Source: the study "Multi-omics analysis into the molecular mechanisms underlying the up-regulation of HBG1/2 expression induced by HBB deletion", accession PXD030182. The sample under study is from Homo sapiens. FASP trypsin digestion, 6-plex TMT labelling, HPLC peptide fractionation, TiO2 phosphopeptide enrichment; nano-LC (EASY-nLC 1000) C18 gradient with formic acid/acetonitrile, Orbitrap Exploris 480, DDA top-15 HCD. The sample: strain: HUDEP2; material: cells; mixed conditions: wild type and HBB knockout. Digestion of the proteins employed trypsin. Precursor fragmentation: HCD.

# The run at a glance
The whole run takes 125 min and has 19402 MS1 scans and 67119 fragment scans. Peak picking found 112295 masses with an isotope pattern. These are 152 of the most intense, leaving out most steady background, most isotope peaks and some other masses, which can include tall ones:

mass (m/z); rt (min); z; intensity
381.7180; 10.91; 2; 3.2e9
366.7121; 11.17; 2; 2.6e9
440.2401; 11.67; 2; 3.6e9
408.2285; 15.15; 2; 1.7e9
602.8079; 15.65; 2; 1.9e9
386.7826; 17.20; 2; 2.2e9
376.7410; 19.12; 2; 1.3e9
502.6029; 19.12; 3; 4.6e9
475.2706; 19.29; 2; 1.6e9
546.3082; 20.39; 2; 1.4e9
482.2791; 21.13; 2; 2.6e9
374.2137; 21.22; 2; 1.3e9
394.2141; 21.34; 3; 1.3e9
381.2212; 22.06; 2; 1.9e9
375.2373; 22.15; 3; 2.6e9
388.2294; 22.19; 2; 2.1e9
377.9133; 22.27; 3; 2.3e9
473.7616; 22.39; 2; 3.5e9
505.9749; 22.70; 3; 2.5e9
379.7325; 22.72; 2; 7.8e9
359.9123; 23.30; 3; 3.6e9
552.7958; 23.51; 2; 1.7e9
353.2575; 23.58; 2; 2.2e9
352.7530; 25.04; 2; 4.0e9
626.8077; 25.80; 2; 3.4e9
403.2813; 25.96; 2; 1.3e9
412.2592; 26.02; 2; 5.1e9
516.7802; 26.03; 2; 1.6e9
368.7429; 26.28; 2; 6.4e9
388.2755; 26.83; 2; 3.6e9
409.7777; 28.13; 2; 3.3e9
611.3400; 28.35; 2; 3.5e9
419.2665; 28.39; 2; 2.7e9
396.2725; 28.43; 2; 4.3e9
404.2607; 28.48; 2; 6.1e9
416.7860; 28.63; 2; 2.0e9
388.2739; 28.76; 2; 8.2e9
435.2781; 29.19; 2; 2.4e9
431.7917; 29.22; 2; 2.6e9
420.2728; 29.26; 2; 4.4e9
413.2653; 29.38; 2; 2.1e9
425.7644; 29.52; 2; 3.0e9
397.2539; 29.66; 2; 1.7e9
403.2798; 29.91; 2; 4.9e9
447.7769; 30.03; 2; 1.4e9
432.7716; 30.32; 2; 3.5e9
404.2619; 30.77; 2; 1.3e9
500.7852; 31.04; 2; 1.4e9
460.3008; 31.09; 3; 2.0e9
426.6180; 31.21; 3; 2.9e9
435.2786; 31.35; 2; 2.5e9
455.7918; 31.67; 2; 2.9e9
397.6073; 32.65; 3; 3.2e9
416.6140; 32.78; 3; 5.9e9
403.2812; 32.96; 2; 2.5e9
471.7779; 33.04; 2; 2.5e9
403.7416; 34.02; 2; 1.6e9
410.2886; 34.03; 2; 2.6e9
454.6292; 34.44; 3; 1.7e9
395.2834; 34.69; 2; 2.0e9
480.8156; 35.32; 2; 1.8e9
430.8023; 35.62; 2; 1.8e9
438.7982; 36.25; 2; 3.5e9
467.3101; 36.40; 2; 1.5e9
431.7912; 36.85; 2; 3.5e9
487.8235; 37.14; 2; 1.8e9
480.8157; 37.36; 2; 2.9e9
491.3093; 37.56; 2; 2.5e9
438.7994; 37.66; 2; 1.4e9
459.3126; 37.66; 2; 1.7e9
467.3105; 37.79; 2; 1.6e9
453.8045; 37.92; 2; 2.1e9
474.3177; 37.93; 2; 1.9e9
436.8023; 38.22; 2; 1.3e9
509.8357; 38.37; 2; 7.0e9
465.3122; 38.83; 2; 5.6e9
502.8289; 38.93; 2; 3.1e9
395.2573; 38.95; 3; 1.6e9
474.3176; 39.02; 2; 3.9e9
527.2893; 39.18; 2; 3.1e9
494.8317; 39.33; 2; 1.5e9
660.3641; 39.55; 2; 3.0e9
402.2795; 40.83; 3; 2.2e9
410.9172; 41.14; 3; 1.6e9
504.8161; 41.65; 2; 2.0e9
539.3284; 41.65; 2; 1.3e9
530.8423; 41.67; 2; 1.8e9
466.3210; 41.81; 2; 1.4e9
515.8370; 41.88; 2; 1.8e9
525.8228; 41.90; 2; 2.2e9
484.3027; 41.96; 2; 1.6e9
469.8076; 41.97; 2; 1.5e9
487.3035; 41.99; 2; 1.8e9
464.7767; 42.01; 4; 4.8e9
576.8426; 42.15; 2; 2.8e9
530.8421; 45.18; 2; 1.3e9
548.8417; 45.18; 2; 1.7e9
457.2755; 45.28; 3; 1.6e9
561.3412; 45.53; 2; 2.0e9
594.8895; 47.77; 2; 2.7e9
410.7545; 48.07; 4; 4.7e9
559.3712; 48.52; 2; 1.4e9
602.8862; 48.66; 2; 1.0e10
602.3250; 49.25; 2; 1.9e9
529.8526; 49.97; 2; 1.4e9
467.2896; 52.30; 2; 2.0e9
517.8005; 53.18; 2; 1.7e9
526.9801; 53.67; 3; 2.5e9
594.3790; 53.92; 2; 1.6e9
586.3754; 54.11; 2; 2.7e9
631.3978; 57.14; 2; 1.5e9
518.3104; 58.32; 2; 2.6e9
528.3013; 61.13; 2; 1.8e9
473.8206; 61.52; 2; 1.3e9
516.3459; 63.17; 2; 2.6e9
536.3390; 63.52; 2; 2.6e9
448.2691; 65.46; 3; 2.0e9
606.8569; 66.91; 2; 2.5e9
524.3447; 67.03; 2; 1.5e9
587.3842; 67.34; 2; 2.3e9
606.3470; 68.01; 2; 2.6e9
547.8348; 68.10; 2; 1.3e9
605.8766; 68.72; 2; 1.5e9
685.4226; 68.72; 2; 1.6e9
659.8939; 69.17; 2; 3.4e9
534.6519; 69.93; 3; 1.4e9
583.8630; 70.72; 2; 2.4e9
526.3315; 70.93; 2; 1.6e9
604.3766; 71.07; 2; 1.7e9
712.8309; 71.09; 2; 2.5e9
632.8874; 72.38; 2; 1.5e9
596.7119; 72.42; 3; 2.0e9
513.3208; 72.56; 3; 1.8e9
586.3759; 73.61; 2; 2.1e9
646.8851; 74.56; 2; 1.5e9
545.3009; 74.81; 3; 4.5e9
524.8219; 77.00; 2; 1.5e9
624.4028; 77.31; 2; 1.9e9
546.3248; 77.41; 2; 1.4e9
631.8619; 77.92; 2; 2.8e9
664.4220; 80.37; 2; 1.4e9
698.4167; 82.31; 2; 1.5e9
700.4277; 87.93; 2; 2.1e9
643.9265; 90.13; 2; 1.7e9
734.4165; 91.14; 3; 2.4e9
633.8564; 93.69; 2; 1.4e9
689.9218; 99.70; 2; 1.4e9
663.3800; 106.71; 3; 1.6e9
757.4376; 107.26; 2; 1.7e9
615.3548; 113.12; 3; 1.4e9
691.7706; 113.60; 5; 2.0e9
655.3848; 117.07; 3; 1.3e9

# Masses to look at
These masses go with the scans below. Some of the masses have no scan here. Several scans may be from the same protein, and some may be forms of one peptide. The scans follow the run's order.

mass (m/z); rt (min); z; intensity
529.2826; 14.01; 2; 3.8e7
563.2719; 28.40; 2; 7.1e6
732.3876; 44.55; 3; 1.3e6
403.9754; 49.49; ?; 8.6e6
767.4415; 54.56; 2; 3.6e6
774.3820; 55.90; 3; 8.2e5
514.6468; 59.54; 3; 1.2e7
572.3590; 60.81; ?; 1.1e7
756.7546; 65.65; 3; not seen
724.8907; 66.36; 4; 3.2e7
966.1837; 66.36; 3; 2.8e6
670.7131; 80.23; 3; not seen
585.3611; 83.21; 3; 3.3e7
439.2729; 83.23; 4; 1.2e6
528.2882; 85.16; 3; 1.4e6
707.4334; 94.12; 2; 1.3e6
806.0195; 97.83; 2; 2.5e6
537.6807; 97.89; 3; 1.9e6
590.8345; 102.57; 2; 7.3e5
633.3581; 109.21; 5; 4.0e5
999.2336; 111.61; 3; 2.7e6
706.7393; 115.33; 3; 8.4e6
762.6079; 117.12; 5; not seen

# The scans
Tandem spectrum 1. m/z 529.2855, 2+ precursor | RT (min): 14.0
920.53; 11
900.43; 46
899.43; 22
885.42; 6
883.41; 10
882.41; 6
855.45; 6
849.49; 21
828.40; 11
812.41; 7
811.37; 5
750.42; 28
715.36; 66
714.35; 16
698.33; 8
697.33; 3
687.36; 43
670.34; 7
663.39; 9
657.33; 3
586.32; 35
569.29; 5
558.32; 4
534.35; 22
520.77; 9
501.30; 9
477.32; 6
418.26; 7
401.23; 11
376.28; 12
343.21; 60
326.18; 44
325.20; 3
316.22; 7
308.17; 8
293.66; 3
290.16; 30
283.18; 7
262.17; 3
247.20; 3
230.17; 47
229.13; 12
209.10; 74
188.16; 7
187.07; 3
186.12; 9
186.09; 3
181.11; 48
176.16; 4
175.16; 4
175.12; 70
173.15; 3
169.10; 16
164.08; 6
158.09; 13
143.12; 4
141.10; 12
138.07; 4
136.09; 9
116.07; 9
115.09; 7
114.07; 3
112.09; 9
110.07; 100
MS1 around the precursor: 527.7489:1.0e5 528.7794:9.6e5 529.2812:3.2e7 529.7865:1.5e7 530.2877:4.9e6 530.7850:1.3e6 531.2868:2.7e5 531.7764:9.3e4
Best candidate: (tmt)-NGQGEPAR
Conf.: high, 99%
Protein: Peptidyl-prolyl cis-trans isomerase NIMA-interacting 1 (PIN1, Q13526)
Fragment assignments: 112.09 [immonium R-17]; 158.09 [y1-17]; 175.12 [y1]; 229.13 [y2-17]; 230.17 [whole tag]; 316.22 [a1]; 325.20 [y3-18]; 326.18 [y3-17]; 343.21 [y3]; 401.23 [b2]; 501.30 [a3]; 520.77 [p-17^2+]; 558.32 [a4]; 569.29 [b4-17]; 586.32 [b4]; 657.33 [y6]; 687.36 [a5]; 697.33 [y7-17]; 698.33 [b5-17]; 714.35 [y7]; 715.36 [b5]; 812.41 [b6]

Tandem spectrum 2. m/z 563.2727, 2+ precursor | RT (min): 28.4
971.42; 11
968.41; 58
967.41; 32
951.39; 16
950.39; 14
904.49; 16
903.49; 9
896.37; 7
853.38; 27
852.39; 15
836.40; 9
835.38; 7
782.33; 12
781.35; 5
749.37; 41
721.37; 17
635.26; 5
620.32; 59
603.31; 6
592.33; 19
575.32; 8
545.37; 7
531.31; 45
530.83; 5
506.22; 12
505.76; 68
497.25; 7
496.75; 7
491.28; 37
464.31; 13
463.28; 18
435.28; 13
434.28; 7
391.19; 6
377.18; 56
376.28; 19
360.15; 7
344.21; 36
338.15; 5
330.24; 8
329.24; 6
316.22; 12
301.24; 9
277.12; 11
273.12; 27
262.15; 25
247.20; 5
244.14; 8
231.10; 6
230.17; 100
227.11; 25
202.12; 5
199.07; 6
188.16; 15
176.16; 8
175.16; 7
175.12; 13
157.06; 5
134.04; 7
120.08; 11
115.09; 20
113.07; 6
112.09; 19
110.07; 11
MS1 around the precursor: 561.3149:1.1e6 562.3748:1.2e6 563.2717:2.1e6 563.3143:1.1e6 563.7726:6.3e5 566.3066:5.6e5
Best candidate: (tmt)-NFEESRD
Conf.: high, 99%
Protein: DnaJ homolog subfamily C member 8 (DNAJC8, O75937)
Fragment assignments: 112.09 [immonium R-17]; 120.08 [immonium F]; 134.04 [y1]; 230.17 [whole tag]; 273.12 [y2-17]; 316.22 [a1]; 344.21 [b1]; 360.15 [y3-17]; 377.18 [y3]; 463.28 [a2]; 491.28 [b2]; 496.75 [b6^2+]; 497.25 [b6^2+ isotope]; 506.22 [y4]; 592.33 [a3]; 620.32 [b3]; 635.26 [y5]; 721.37 [a4]; 749.37 [b4]; 782.33 [y6]; 836.40 [b5]

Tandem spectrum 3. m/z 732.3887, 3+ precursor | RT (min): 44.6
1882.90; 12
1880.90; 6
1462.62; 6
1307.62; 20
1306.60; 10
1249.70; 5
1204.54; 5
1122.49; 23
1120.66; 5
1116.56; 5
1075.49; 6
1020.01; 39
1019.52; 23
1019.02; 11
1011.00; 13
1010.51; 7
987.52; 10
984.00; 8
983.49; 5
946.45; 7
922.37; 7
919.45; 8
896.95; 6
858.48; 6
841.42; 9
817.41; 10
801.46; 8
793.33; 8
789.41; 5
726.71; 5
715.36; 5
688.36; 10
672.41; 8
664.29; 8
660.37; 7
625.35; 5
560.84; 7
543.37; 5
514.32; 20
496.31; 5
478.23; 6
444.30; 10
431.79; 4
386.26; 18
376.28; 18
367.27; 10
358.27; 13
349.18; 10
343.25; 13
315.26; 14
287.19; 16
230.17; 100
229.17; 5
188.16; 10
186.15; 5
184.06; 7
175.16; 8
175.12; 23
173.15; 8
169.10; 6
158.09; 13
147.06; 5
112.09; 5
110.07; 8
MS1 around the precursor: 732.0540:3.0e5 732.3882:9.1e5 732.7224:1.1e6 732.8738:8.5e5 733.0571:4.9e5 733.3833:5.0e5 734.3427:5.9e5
Best candidate: [+229.1629]-GVQC[+71.0371]EEEEEEK[+229.1629]K[+229.1629]
Conf.: fairly high, 90%
Protein: Gephyrin (GPHN, Q9NQX3)
Fragment assignments: 230.17 [whole tag]; 287.19 [b1]; 358.27 [a2]; 367.27 [y2^2+]; 376.28 [y1]; 386.26 [b2]; 431.79 [y3^2+]; 496.31 [y4^2+]; 514.32 [b3]; 560.84 [y5^2+]; 625.35 [y6^2+]; 660.37 [a4]; 688.36 [b4]; 726.71 [p-17^3+]; 789.41 [a5]; 817.41 [b5]; 841.42 [y9^2+]; 896.95 [y10-17^2+]; 946.45 [b6]; 1075.49 [b7]; 1120.66 [y5]; 1204.54 [b8]; 1249.70 [y6]; 1462.62 [b10]
Further peaks fit a co-eluting peptide: (tmt)-ITVEEGEESSR, 2+, precursor 732.87. Ions: 175.12 [y1]; 349.18 [y3]; 444.30 [b2]; 478.23 [y4]; 543.37 [b3]; 664.29 [y6]; 672.41 [b4]; 793.33 [y7]; 801.46 [b5]; 858.48 [b6]; 922.37 [y8]; 987.52 [b7]; 1116.56 [b8]; 1122.49 [y10]

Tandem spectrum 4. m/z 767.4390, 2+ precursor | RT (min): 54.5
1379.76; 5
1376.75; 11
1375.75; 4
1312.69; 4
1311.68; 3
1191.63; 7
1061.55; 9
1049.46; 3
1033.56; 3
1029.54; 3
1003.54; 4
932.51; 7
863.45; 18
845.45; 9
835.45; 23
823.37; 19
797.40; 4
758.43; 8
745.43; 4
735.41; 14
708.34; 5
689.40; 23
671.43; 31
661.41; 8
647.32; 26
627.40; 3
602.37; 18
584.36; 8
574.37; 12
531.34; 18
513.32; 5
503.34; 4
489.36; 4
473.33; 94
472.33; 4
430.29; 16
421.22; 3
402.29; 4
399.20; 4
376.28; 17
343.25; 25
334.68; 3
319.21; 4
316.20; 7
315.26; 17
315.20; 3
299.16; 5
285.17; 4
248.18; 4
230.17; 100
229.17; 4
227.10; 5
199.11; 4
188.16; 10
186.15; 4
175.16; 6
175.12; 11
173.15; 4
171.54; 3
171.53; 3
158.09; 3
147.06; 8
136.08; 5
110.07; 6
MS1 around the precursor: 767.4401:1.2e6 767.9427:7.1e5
Best candidate: [+229.1629]-LSTASC[+71.0371]PTPK[+229.1629]
Conf.: fairly high, 90%
Protein: Gephyrin (GPHN, Q9NQX3)
Fragment assignments: 199.11 [PT internal]; 230.17 [whole tag]; 315.26 [a1]; 343.25 [b1]; 376.28 [y1]; 402.29 [a2]; 430.29 [b2]; 473.33 [y2]; 503.34 [a3]; 513.32 [b3-18]; 531.34 [b3]; 574.37 [y3]; 584.36 [b4-18]; 602.37 [b4]; 661.41 [a5]; 671.43 [y4]; 689.40 [b5]; 758.43 [p-18^2+]; 835.45 [a6]; 845.45 [b6-18]; 863.45 [b6]; 932.51 [y6]; 1003.54 [y7]; 1033.56 [a8]; 1061.55 [b8]; 1191.63 [y9]

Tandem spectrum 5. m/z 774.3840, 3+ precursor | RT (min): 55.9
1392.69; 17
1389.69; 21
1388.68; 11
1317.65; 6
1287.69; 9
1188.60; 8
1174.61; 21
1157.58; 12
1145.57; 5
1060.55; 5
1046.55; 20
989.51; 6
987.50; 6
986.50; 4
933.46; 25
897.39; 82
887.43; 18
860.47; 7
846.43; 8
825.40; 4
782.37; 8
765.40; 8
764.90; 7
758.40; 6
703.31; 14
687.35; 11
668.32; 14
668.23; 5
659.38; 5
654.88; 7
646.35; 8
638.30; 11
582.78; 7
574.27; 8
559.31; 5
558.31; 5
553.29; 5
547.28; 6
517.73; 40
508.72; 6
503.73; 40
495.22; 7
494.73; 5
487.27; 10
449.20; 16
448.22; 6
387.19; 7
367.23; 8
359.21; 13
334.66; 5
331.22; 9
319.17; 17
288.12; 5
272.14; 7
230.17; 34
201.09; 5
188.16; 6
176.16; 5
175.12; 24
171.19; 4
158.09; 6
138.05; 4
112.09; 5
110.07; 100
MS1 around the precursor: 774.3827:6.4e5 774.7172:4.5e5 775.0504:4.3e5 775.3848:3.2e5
Best candidate: (tmt)-HGEDNDHLQLSAEVVEGSR
Conf.: high, 99%
Protein: E3 ubiquitin-protein ligase Praja-2 (PJA2, O43164)
Fragment assignments: 110.07 [immonium H]; 112.09 [immonium R-17]; 158.09 [y1-17]; 175.12 [y1]; 201.09 [AE internal]; 230.17 [whole tag]; 288.12 [SAE internal]; 319.17 [y3]; 334.66 [b4^2+]; 367.23 [b1]; 387.19 [SAEV internal]; 448.22 [y4]; 449.20 [b6^2+]; 508.72 [b7-18^2+]; 517.73 [b7^2+]; 547.28 [y5]; 553.29 [b3]; 574.27 [b8^2+]; 638.30 [b9^2+]; 646.35 [y6]; 668.32 [b4]; 782.37 [b5]; 846.43 [y8]; 897.39 [b6]; 933.46 [y9]; 1046.55 [y10]; 1157.58 [y11-17]; 1174.61 [y11]; 1287.69 [y12]; 1388.68 [b10]

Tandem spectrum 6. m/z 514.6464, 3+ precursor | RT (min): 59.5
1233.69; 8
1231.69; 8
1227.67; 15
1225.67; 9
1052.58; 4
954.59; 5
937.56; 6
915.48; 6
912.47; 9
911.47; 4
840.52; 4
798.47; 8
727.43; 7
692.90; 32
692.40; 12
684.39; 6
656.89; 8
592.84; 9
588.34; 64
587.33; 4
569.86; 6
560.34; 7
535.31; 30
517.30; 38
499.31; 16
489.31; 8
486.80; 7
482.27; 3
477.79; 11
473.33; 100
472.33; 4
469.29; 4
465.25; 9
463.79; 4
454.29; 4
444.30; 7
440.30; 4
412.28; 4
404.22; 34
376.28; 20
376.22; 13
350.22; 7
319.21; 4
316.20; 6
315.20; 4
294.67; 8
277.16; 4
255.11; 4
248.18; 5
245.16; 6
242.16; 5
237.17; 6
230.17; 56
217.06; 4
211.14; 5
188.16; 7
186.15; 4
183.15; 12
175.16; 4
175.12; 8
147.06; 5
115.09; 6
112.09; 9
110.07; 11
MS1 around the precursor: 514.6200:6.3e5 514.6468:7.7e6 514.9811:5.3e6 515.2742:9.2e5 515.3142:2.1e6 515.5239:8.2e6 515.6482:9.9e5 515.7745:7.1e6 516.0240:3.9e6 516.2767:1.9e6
Best candidate: [+229.1629]-C[+71.0371]LAPIRDPK[+229.1629]
Conf.: fairly high, 90%
Protein: Tyrosine-protein kinase JAK1 (JAK1, P23458)
Fragment assignments: 112.09 [immonium R-17]; 183.15 [PI-28 internal]; 211.14 [PI internal]; 230.17 [whole tag]; 237.17 [y2^2+]; 376.22 [a1]; 376.28 [y1]; 404.22 [b1]; 473.33 [y2]; 477.79 [b6^2+]; 482.27 [PIRD internal]; 489.31 [a2]; 517.30 [b2]; 535.31 [b7^2+]; 560.34 [a3]; 569.86 [y8^2+]; 588.34 [b3]; 727.43 [y4-17]; 798.47 [b5]; 840.52 [y5-17]; 1052.58 [b7-17]

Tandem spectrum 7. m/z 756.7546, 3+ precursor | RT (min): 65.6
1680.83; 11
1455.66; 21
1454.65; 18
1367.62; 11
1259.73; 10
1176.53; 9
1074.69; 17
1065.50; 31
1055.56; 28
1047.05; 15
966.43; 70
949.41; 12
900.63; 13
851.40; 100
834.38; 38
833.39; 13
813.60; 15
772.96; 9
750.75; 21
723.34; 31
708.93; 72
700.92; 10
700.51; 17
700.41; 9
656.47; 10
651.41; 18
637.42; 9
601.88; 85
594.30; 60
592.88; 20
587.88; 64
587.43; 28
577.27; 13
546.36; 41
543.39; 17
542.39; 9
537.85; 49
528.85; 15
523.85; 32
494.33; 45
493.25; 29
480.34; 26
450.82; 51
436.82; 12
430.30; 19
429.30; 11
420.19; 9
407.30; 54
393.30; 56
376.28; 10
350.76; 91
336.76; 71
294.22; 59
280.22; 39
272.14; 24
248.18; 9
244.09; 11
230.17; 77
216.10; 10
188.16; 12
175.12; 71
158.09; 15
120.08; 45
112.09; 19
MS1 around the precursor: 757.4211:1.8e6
Best candidate: (tmt)-K(tmt)LISSSQVDQETGFNR at M+1
Conf.: high, 99%
Protein: E3 ubiquitin-protein ligase Praja-2 (PJA2, O43164)
Fragment assignments: 112.09 [immonium R-17]; 120.08 [immonium F]; 158.09 [y1-17]; 175.12 [y1]; 216.10 [SQ internal]; 230.17 [whole tag]; 244.09 [DQ internal]; 272.14 [y2-17]; 294.22 [b1^2+]; 350.76 [b2^2+]; 407.30 [b3^2+]; 420.19 [TGFN internal]; 450.82 [b4^2+]; 493.25 [y4]; 494.33 [b5^2+]; 528.85 [b6-18^2+]; 537.85 [b6^2+]; 577.27 [y5-17]; 587.43 [b1]; 592.88 [b7-18^2+]; 594.30 [y5]; 601.88 [b7^2+]; 651.41 [b8^2+]; 700.41 [b9-17^2+]; 700.51 [b2]; 700.92 [b9-17^2+ isotope]; 708.93 [b9^2+]; 723.34 [y6]; 750.75 [p-17^3+]; 772.96 [b10^2+]; 813.60 [b3]; 833.39 [y7-18]; 834.38 [y7-17]; 851.40 [y7]; 900.63 [b4]; 949.41 [y8-17]; 966.43 [y8]; 1065.50 [y9]; 1074.69 [b6]; 1176.53 [y10-17]; 1367.62 [y12]; 1454.65 [y13]; 1455.66 [y13 isotope]; 1680.83 [y15]

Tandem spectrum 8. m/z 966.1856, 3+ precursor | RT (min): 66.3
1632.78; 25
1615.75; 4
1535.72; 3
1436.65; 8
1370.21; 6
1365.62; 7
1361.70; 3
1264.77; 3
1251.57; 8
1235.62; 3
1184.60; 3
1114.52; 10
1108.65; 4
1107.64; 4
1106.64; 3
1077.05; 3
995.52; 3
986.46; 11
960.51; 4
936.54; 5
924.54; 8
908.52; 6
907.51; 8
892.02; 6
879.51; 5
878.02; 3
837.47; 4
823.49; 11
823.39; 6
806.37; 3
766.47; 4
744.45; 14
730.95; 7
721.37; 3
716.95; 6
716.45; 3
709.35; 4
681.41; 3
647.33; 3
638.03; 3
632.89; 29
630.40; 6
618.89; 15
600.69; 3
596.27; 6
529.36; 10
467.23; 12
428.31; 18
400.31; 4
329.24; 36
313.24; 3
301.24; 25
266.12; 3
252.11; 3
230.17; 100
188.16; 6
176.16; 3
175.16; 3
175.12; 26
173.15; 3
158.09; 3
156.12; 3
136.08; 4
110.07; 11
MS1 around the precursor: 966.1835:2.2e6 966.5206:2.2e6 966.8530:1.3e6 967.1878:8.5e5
Best candidate: (tmt)-VVTTNYK(tmt)PVANHQYNIEYER
Conf.: high, 99%
Protein: General transcription factor IIF subunit 2 (GTF2F2, P13984)
Fragment assignments: 110.07 [immonium H]; 136.08 [immonium Y]; 158.09 [y1-17]; 175.12 [y1]; 230.17 [whole tag]; 252.11 [NH internal]; 266.12 [HQ internal]; 301.24 [a1]; 329.24 [b1]; 400.31 [a2]; 428.31 [b2]; 467.23 [y3]; 529.36 [b3]; 596.27 [y4]; 630.40 [b4]; 632.89 [b7^2+]; 647.33 [PVANHQ internal]; 681.41 [b8^2+]; 709.35 [y5]; 716.45 [a5]; 730.95 [b9^2+]; 744.45 [b5]; 766.47 [b10^2+]; 806.37 [y6-17]; 823.39 [y6]; 823.49 [b11^2+]; 879.51 [a6]; 892.02 [b12^2+]; 907.51 [b6]; 960.51 [p-17^3+]; 986.46 [y7]; 995.52 [y14^2+]; 1077.05 [y15^2+]; 1114.52 [y8]; 1184.60 [y17^2+]; 1251.57 [y9]; 1264.77 [b7]; 1365.62 [y10]; 1436.65 [y11]; 1535.72 [y12]; 1615.75 [y13-17]; 1632.78 [y13]

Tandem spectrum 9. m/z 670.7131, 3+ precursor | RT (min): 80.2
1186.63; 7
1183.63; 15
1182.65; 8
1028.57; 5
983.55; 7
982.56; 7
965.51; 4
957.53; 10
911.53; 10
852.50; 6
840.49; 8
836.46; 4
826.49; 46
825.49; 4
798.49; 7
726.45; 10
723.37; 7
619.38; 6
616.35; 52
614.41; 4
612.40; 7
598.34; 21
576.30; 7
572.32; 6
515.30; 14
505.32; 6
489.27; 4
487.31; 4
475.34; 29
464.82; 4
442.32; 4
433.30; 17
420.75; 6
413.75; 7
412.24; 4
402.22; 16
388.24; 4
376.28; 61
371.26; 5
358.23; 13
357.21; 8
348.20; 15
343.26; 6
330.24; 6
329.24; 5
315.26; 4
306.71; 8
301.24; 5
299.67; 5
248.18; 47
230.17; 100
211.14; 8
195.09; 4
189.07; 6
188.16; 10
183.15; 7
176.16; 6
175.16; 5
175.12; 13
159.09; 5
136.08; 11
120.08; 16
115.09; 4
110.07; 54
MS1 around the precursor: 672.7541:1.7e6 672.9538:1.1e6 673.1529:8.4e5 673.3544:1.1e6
Best candidate: (tmt)-GDITPLMAAANGGHVK(tmt)
Conf.: high, 99%
Protein: Ankyrin repeat domain-containing protein 17 (ANKRD17, O75179)
Fragment assignments: 110.07 [immonium H]; 183.15 [PL-28 internal]; 195.09 [GH internal]; 211.14 [PL internal]; 230.17 [whole tag]; 306.71 [y3^2+]; 376.28 [y1]; 402.22 [b2]; 412.24 [y6-17^2+]; 420.75 [y6^2+]; 475.34 [y2]; 487.31 [a3]; 515.30 [b3]; 598.34 [b4-18]; 612.40 [y3]; 616.35 [b4]; 726.45 [y5]; 798.49 [a6]; 826.49 [b6]; 840.49 [y6]; 911.53 [y7]; 957.53 [b7]; 982.56 [y8]; 1028.57 [b8]
Further peaks fit a co-eluting peptide: (tmt)-QMSFLEK(tmt), 2+, precursor 670.89. Ions: 489.27 [b2]; 505.32 [y2]; 576.30 [b3]; 723.37 [b4]; 836.46 [b5]; 852.50 [y5]; 983.55 [y6]

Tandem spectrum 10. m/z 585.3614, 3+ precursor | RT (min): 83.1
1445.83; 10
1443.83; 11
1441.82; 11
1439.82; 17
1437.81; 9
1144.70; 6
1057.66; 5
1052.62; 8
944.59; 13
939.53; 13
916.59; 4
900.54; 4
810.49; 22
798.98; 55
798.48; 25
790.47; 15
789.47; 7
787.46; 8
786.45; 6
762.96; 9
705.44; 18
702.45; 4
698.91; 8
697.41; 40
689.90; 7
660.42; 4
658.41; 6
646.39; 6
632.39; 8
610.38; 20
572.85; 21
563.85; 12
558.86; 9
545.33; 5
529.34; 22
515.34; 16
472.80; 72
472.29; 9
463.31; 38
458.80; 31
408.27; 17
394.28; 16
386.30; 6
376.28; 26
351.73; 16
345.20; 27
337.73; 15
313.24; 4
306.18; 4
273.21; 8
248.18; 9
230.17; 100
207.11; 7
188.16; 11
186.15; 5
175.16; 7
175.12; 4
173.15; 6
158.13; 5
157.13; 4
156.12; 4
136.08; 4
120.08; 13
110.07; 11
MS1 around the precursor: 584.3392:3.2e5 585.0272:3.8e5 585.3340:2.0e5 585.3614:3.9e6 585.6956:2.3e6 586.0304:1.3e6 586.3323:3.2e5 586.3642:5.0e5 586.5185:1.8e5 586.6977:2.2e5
Best candidate: (tmt)-DK(tmt)LELSFSK(tmt)
Conf.: high, 99%
Protein: N-myc-interactor (NMI, Q13287)
Fragment assignments: 120.08 [immonium F]; 230.17 [whole tag]; 345.20 [b1]; 351.73 [b2^2+]; 376.28 [y1]; 408.27 [b3^2+]; 463.31 [y2]; 472.80 [b4^2+]; 529.34 [b5^2+]; 563.85 [b6-18^2+]; 572.85 [b6^2+]; 610.38 [y3]; 646.39 [b7^2+]; 689.90 [b8^2+]; 697.41 [y4]; 702.45 [b2]; 705.44 [y8^2+]; 810.49 [y5]; 916.59 [a4]; 939.53 [y6]; 944.59 [b4]; 1052.62 [y7]; 1057.66 [b5]; 1144.70 [b6]

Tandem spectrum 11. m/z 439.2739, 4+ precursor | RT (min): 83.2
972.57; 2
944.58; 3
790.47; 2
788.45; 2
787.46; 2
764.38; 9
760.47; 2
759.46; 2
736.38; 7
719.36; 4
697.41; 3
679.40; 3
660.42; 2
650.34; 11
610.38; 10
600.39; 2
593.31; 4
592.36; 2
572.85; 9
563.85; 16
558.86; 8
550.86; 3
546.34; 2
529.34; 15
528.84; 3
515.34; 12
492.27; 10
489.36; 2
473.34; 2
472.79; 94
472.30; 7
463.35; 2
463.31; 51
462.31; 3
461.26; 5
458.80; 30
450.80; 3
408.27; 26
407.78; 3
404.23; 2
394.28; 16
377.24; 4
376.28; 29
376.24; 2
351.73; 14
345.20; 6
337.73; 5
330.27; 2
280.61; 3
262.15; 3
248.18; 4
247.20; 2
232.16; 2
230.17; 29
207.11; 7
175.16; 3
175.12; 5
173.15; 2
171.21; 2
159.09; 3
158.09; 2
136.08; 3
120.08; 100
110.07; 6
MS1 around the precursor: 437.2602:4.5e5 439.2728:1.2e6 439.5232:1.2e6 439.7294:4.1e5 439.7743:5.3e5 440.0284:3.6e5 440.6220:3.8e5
Same neutral mass as scan 10, in a different charge state and at about the same time. Recurring here: scan 10's b4, b4^2+, b5^2+, b6^2+, y1, y2, y3 and y4.
Best candidate: (tmt)-DK(tmt)LELSFSK(tmt)
Conf.: high, 99%
Protein: N-myc-interactor (NMI, Q13287)
Fragment assignments: 120.08 [immonium F]; 230.17 [whole tag]; 232.16 [y2^2+]; 345.20 [b1]; 351.73 [b2^2+]; 376.28 [y1]; 408.27 [b3^2+]; 463.31 [y2]; 472.79 [b4^2+]; 529.34 [b5^2+]; 563.85 [b6-18^2+]; 572.85 [b6^2+]; 592.36 [y3-18]; 600.39 [K(tmt)LE internal]; 610.38 [y3]; 679.40 [y4-18]; 697.41 [y4]; 944.58 [b4]

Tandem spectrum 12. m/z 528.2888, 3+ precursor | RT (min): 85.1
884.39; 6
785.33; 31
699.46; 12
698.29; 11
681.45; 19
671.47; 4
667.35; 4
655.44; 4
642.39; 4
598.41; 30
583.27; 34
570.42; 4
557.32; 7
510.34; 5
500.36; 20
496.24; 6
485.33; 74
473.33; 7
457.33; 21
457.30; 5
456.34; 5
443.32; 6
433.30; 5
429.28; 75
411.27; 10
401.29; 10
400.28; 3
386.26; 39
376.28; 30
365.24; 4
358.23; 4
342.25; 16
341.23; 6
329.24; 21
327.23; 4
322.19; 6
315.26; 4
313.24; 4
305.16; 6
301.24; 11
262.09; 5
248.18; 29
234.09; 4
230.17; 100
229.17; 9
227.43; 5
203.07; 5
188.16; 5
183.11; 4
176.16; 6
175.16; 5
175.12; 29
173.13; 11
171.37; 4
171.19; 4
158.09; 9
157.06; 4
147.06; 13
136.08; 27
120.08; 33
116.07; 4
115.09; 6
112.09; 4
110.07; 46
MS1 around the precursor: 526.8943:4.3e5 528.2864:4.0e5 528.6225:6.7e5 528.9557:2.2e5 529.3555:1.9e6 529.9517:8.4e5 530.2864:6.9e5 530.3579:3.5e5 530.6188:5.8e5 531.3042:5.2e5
Best candidate: [+229.1629]-VGVLTVSDSC[+71.0371]FR
Conf.: fairly high, 90%
Protein: Gephyrin (GPHN, Q9NQX3)
Fragment assignments: 112.09 [immonium R-17]; 120.08 [immonium F]; 158.09 [y1-17]; 175.12 [y1]; 203.07 [SD internal]; 230.17 [whole tag]; 234.09 [SC[+71.0371]-28 internal]; 262.09 [SC[+71.0371] internal]; 301.24 [a1]; 305.16 [y2-17]; 322.19 [y2]; 329.24 [b1]; 386.26 [b2]; 457.33 [a3]; 485.33 [b3]; 496.24 [y3]; 570.42 [a4]; 583.27 [y4]; 598.41 [b4]; 671.47 [a5]; 681.45 [b5-18]; 698.29 [y5]; 699.46 [b5]; 785.33 [y6]; 884.39 [y7]

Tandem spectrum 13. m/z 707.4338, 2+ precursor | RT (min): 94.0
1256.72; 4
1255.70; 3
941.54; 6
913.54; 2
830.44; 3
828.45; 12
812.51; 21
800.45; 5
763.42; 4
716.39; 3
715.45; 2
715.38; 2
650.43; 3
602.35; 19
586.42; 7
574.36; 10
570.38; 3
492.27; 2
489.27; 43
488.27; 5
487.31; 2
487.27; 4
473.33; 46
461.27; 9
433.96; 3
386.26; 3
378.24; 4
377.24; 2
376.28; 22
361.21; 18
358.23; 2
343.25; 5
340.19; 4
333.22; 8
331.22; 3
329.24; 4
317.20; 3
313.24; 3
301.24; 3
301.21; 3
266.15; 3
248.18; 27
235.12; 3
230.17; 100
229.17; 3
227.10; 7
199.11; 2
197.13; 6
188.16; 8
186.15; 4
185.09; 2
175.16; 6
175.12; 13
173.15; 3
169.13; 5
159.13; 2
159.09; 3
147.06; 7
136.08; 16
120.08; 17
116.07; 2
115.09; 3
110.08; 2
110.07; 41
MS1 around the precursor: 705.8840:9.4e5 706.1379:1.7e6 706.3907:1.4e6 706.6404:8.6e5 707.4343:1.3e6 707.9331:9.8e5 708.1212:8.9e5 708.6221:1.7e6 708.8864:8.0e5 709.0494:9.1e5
Best candidate: (tmt)-MQLPELPK(tmt)
Conf.: high, 99%
Protein: Tyrosine-protein kinase JAK1 (JAK1, P23458)
Fragment assignments: 230.17 [whole tag]; 333.22 [a1]; 340.19 [LPE internal]; 358.23 [y4^2+]; 361.21 [b1]; 376.28 [y1]; 461.27 [a2]; 473.33 [y2]; 489.27 [b2]; 574.36 [a3]; 586.42 [y3]; 602.35 [b3]; 715.45 [y4]; 800.45 [a5]; 812.51 [y5]; 828.45 [b5]; 913.54 [a6]; 941.54 [b6]

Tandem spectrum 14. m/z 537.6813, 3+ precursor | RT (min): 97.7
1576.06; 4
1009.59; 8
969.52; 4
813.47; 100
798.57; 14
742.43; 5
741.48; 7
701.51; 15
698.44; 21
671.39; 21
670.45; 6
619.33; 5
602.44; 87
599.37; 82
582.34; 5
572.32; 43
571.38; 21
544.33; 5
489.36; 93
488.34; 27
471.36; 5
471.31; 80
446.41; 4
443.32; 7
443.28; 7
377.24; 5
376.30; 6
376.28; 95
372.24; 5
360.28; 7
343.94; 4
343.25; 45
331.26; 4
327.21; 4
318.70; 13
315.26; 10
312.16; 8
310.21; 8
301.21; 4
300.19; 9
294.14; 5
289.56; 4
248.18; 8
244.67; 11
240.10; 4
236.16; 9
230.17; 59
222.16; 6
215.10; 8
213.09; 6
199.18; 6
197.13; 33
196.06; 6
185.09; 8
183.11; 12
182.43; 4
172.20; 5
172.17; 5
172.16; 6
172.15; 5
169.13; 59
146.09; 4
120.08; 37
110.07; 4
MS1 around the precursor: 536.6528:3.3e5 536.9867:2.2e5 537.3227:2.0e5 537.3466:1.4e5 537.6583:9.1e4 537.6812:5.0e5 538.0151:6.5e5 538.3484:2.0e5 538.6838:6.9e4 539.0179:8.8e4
Best candidate: (tmt)-LQQVDPVLLK(tmt)
Conf.: high, 99%
Protein: Ankyrin repeat domain-containing protein 17 (ANKRD17, O75179)
Fragment assignments: 169.13 [PV-28 internal]; 185.09 [DP-28 internal]; 197.13 [PV internal]; 213.09 [DP internal]; 215.10 [VD internal]; 230.17 [whole tag]; 310.21 [PVL internal]; 312.16 [VDP internal]; 315.26 [a1]; 343.25 [b1]; 376.28 [y1]; 443.32 [a2]; 471.31 [b2]; 489.36 [y2]; 571.38 [a3]; 582.34 [b3-17]; 599.37 [b3]; 602.44 [y3]; 670.45 [a4]; 698.44 [b4]; 701.51 [y4]; 798.57 [y5]; 813.47 [b5]; 1009.59 [b7]

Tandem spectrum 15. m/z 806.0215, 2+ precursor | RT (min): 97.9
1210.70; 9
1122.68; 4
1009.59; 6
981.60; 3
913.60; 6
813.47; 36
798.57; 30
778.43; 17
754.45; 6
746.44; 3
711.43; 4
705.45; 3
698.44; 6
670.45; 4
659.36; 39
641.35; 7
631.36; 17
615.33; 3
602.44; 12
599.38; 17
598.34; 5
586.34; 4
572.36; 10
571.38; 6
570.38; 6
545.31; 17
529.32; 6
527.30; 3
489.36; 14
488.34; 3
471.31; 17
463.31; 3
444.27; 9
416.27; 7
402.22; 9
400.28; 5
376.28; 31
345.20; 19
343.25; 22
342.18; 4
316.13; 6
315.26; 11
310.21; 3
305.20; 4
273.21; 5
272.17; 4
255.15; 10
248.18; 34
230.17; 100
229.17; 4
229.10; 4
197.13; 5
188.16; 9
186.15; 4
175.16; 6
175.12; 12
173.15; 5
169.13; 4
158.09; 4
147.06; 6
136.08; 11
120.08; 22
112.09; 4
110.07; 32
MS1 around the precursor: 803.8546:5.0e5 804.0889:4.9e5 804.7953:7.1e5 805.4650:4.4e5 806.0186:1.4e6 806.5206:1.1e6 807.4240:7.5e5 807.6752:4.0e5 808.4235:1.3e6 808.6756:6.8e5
The same neutral mass as scan 14, in a different charge state and at about the same time. Recurring here: scan 14's b3, b4, b5, b7, y1, y2, y3 and y5.
Best candidate: (tmt)-LQQVDPVLLK(tmt)
Conf.: fairly high, 90%
Protein: Ankyrin repeat domain-containing protein 17 (ANKRD17, O75179)
Fragment assignments: 230.17 [whole tag]; 310.21 [PVL internal]; 315.26 [a1]; 343.25 [b1]; 376.28 [y1]; 471.31 [b2]; 489.36 [y2]; 571.38 [a3]; 599.38 [b3]; 602.44 [y3]; 670.45 [a4]; 698.44 [b4]; 798.57 [y5]; 813.47 [b5]; 913.60 [y6]; 981.60 [a7]; 1009.59 [b7]; 1122.68 [b8]

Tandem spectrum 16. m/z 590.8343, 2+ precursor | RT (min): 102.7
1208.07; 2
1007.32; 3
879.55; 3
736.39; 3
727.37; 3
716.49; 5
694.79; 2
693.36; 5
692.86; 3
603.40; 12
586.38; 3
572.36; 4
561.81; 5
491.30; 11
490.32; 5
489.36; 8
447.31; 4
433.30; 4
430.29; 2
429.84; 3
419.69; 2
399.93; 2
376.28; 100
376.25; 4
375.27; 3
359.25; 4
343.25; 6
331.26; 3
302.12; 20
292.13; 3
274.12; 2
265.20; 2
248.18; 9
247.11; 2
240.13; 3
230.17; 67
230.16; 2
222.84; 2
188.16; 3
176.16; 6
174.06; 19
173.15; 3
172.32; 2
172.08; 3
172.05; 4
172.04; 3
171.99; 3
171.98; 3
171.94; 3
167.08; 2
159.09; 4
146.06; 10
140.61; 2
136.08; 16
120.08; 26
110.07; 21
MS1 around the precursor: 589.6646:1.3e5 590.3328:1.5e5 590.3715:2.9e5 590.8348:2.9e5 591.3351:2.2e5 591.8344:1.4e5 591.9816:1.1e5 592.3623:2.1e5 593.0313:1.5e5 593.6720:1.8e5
Best candidate: (ac)-MQYLNIK(tmt)
Conf.: high, 99%
Protein: Tyrosine-protein kinase JAK1 (JAK1, P23458)
Fragment assignments: 136.08 [immonium Y]; 146.06 [a1]; 174.06 [b1]; 230.17 [whole tag]; 274.12 [a2]; 292.13 [QY internal]; 302.12 [b2]; 359.25 [y1-17]; 376.28 [y1]; 489.36 [y2]; 586.38 [y3-17]; 603.40 [y3]; 716.49 [y4]; 879.55 [y5]

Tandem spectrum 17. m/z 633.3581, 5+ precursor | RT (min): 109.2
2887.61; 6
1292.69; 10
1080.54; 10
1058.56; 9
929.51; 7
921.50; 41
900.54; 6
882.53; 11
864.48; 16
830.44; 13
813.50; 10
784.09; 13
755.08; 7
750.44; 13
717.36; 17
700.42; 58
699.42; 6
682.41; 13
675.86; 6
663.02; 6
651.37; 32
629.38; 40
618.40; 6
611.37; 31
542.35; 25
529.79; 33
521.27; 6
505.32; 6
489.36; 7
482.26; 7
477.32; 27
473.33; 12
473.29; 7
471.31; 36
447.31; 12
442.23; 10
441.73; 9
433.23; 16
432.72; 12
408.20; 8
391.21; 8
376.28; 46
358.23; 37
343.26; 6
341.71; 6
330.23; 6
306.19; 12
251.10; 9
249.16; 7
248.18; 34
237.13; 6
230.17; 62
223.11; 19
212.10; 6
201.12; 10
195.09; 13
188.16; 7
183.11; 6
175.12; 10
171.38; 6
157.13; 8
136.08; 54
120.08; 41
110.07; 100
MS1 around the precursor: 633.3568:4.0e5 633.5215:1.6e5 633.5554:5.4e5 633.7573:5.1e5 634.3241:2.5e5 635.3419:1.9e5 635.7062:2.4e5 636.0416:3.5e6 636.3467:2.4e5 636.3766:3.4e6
Best candidate: [+229.1629]-QLASALSYLEDK[+229.1629]DLVHGNVC[+71.0371]TK[+229.1629]
Conf.: fairly high, 90%
Protein: Tyrosine-protein kinase JAK1 (JAK1, P23458)
Fragment assignments: 110.07 [immonium H]; 136.08 [immonium Y]; 183.11 [LS-18 internal]; 195.09 [HG internal]; 201.12 [LS internal]; 223.11 [SY-28 internal]; 230.17 [whole tag]; 237.13 [VH internal]; 251.10 [SY internal]; 330.23 [a1]; 358.23 [b1]; 376.28 [y1]; 408.20 [VHGN internal]; 471.31 [b2]; 473.29 [DK[+229.1629] internal]; 477.32 [y2]; 521.27 [y7-17^2+]; 529.79 [y7^2+]; 542.35 [b3]; 611.37 [b4-18]; 629.38 [b4]; 651.37 [y3]; 663.02 [y13^3+]; 682.41 [b5-18]; 700.42 [b5]; 717.36 [EDK[+229.1629]D internal]; 750.44 [y4]; 755.08 [y15^3+]; 784.09 [y16^3+]; 813.50 [b6]; 864.48 [y5]; 882.53 [b7-18]; 900.54 [b7]; 921.50 [y6]; 929.51 [y12^2+]; 1058.56 [y7]

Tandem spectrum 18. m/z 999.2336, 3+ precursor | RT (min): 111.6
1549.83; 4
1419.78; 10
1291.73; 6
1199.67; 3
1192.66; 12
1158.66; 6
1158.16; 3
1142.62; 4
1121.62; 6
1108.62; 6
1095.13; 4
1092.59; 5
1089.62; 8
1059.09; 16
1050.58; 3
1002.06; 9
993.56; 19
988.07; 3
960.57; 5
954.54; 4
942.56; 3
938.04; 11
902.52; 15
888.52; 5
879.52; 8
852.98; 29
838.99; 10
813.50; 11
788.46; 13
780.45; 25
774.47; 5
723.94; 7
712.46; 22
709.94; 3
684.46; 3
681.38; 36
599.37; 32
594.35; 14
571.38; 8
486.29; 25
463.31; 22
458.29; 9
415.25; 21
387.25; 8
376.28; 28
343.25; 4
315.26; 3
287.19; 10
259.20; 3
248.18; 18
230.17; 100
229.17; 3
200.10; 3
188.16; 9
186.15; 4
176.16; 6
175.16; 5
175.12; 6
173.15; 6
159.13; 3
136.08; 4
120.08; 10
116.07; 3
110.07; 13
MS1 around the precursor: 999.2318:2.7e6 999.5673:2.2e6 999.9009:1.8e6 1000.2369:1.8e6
Best candidate: (tmt)-GQALITFEK(tmt)EEVAQNVVSMSK(tmt)
Conf.: high, 99%
Protein: N-myc-interactor (NMI, Q13287)
Fragment assignments: 120.08 [immonium F]; 200.10 [QA internal]; 230.17 [whole tag]; 259.20 [a1]; 287.19 [b1]; 376.28 [y1]; 387.25 [a2]; 415.25 [b2]; 458.29 [a3]; 463.31 [y2]; 486.29 [b3]; 571.38 [a4]; 594.35 [y3]; 599.37 [b4]; 681.38 [y4]; 684.46 [a5]; 712.46 [b5]; 723.94 [b9^2+]; 780.45 [y5]; 788.46 [b10^2+]; 813.50 [b6]; 852.98 [b11^2+]; 879.52 [y6]; 902.52 [b12^2+]; 938.04 [b13^2+]; 942.56 [b7-18]; 960.57 [b7]; 993.56 [y7]; 1002.06 [b14^2+]; 1050.58 [b15-17^2+]; 1059.09 [b15^2+]; 1089.62 [b8]; 1108.62 [b16^2+]; 1121.62 [y8]; 1142.62 [y16^2+]; 1158.16 [b17^2+]; 1158.66 [b17^2+ isotope]; 1192.66 [y9]; 1291.73 [y10]

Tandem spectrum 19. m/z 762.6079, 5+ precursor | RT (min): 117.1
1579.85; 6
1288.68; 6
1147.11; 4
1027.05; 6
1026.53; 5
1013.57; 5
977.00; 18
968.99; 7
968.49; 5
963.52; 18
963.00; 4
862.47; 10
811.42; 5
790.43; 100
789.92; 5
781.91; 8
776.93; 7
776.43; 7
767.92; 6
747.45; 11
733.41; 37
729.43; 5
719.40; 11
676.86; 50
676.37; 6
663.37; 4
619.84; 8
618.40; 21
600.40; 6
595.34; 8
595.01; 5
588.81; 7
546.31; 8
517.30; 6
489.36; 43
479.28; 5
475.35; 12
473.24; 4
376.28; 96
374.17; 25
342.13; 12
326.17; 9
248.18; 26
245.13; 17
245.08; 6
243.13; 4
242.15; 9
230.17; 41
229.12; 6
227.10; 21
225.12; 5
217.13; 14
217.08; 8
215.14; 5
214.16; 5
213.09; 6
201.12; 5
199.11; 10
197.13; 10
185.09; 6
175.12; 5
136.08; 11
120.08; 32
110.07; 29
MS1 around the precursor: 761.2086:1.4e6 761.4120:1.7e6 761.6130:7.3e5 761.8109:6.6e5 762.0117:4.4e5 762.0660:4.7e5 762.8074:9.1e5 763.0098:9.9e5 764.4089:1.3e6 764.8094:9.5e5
Best candidate: (tmt)-LTRPGSSYFNLNPFEVLQIDPEVTDEEIK(tmt)
Conf.: high, 99%
Protein: DnaJ homolog subfamily C member 8 (DNAJC8, O75937)
Fragment assignments: 120.08 [immonium F]; 136.08 [immonium Y]; 185.09 [DP-28 internal]; 199.11 [PE-28 internal]; 201.12 [VT internal]; 213.09 [DP internal]; 214.16 [LQ-28 internal]; 215.14 [EI-28 internal]; 217.08 [TD internal]; 217.13 [PF-28 internal]; 225.12 [EI-18 internal]; 227.10 [PE internal]; 229.12 [EV internal]; 230.17 [whole tag]; 242.15 [LQ internal]; 243.13 [EI internal]; 245.08 [DE internal]; 245.13 [PF internal]; 326.17 [IDP internal]; 342.13 [DPE internal]; 374.17 [PFE internal]; 376.28 [y1]; 473.24 [PFEV internal]; 489.36 [y2]; 546.31 [b8^2+]; 600.40 [b3]; 618.40 [y3]; 619.84 [b9^2+]; 676.86 [b10^2+]; 729.43 [y4-18]; 733.41 [b11^2+]; 747.45 [y4]; 781.91 [b12-17^2+]; 790.43 [b12^2+]; 862.47 [y5]; 963.52 [y6]; 968.49 [b15-17^2+]; 968.99 [b15-17^2+ isotope]; 977.00 [b15^2+]; 1026.53 [b16^2+]; 1147.11 [b18^2+]; 1288.68 [y9]; 1579.85 [b12]

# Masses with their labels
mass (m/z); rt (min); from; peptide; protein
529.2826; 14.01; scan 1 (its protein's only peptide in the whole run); (tmt)-NGQGEPAR; PIN1 (rests on one peptide)
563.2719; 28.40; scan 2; (tmt)-NFEESRD; DNAJC8
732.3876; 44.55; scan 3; [+229.1629]-GVQC[+71.0371]EEEEEEK[+229.1629]K[+229.1629]; GPHN
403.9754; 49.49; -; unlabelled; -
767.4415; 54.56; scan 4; [+229.1629]-LSTASC[+71.0371]PTPK[+229.1629]; GPHN
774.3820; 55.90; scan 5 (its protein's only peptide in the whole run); (tmt)-HGEDNDHLQLSAEVVEGSR; PJA2 (rests on one peptide)
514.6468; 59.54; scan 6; [+229.1629]-C[+71.0371]LAPIRDPK[+229.1629]; JAK1
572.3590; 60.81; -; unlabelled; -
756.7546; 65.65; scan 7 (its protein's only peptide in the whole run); (tmt)-K(tmt)LISSSQVDQETGFNR at M+1; PJA2 (rests on one peptide)
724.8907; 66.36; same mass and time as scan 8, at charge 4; (tmt)-VVTTNYK(tmt)PVANHQYNIEYER; GTF2F2
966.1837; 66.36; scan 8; (tmt)-VVTTNYK(tmt)PVANHQYNIEYER; GTF2F2
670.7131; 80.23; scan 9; (tmt)-GDITPLMAAANGGHVK(tmt); ANKRD17
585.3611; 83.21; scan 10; (tmt)-DK(tmt)LELSFSK(tmt); NMI
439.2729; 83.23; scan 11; (tmt)-DK(tmt)LELSFSK(tmt); NMI
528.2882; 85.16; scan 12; [+229.1629]-VGVLTVSDSC[+71.0371]FR; GPHN
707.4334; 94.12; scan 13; (tmt)-MQLPELPK(tmt); JAK1
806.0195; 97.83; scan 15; (tmt)-LQQVDPVLLK(tmt); ANKRD17
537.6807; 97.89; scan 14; (tmt)-LQQVDPVLLK(tmt); ANKRD17
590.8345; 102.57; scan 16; (ac)-MQYLNIK(tmt); JAK1
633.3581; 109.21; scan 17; [+229.1629]-QLASALSYLEDK[+229.1629]DLVHGNVC[+71.0371]TK[+229.1629]; JAK1
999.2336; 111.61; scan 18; (tmt)-GQALITFEK(tmt)EEVAQNVVSMSK(tmt); NMI
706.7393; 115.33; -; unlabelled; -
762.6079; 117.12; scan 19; (tmt)-LTRPGSSYFNLNPFEVLQIDPEVTDEEIK(tmt); DNAJC8

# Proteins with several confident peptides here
- Scans 2 and 19: 2 peptides of DnaJ homolog subfamily C member 8 (DNAJC8, O75937). These scans cover residues 46-74 and 211-217 of its 253 residues.
- Scans 3, 4 and 12: 3 peptides of Gephyrin (GPHN, Q9NQX3). These scans cover residues 17-28, 209-220 and 279-288 of its 736 residues.
- Scans 5 and 7: 2 peptides of E3 ubiquitin-protein ligase Praja-2 (PJA2, O43164). These scans cover residues 174-192 and 320-335 of its 708 residues.
- Scans 6, 13, 16 and 17: 4 peptides of Tyrosine-protein kinase JAK1 (JAK1, P23458). These scans cover residues 1-7, 169-177, 206-213 and 697-718 of its 1154 residues.
- Scans 9, 14 and 15: 2 peptides of Ankyrin repeat domain-containing protein 17 (ANKRD17, O75179). These scans cover residues 300-315 and 929-938 of its 2603 residues.
- Scans 10, 11 and 18: 2 peptides of N-myc-interactor (NMI, Q13287). These scans cover residues 103-123 and 175-183 of its 307 residues.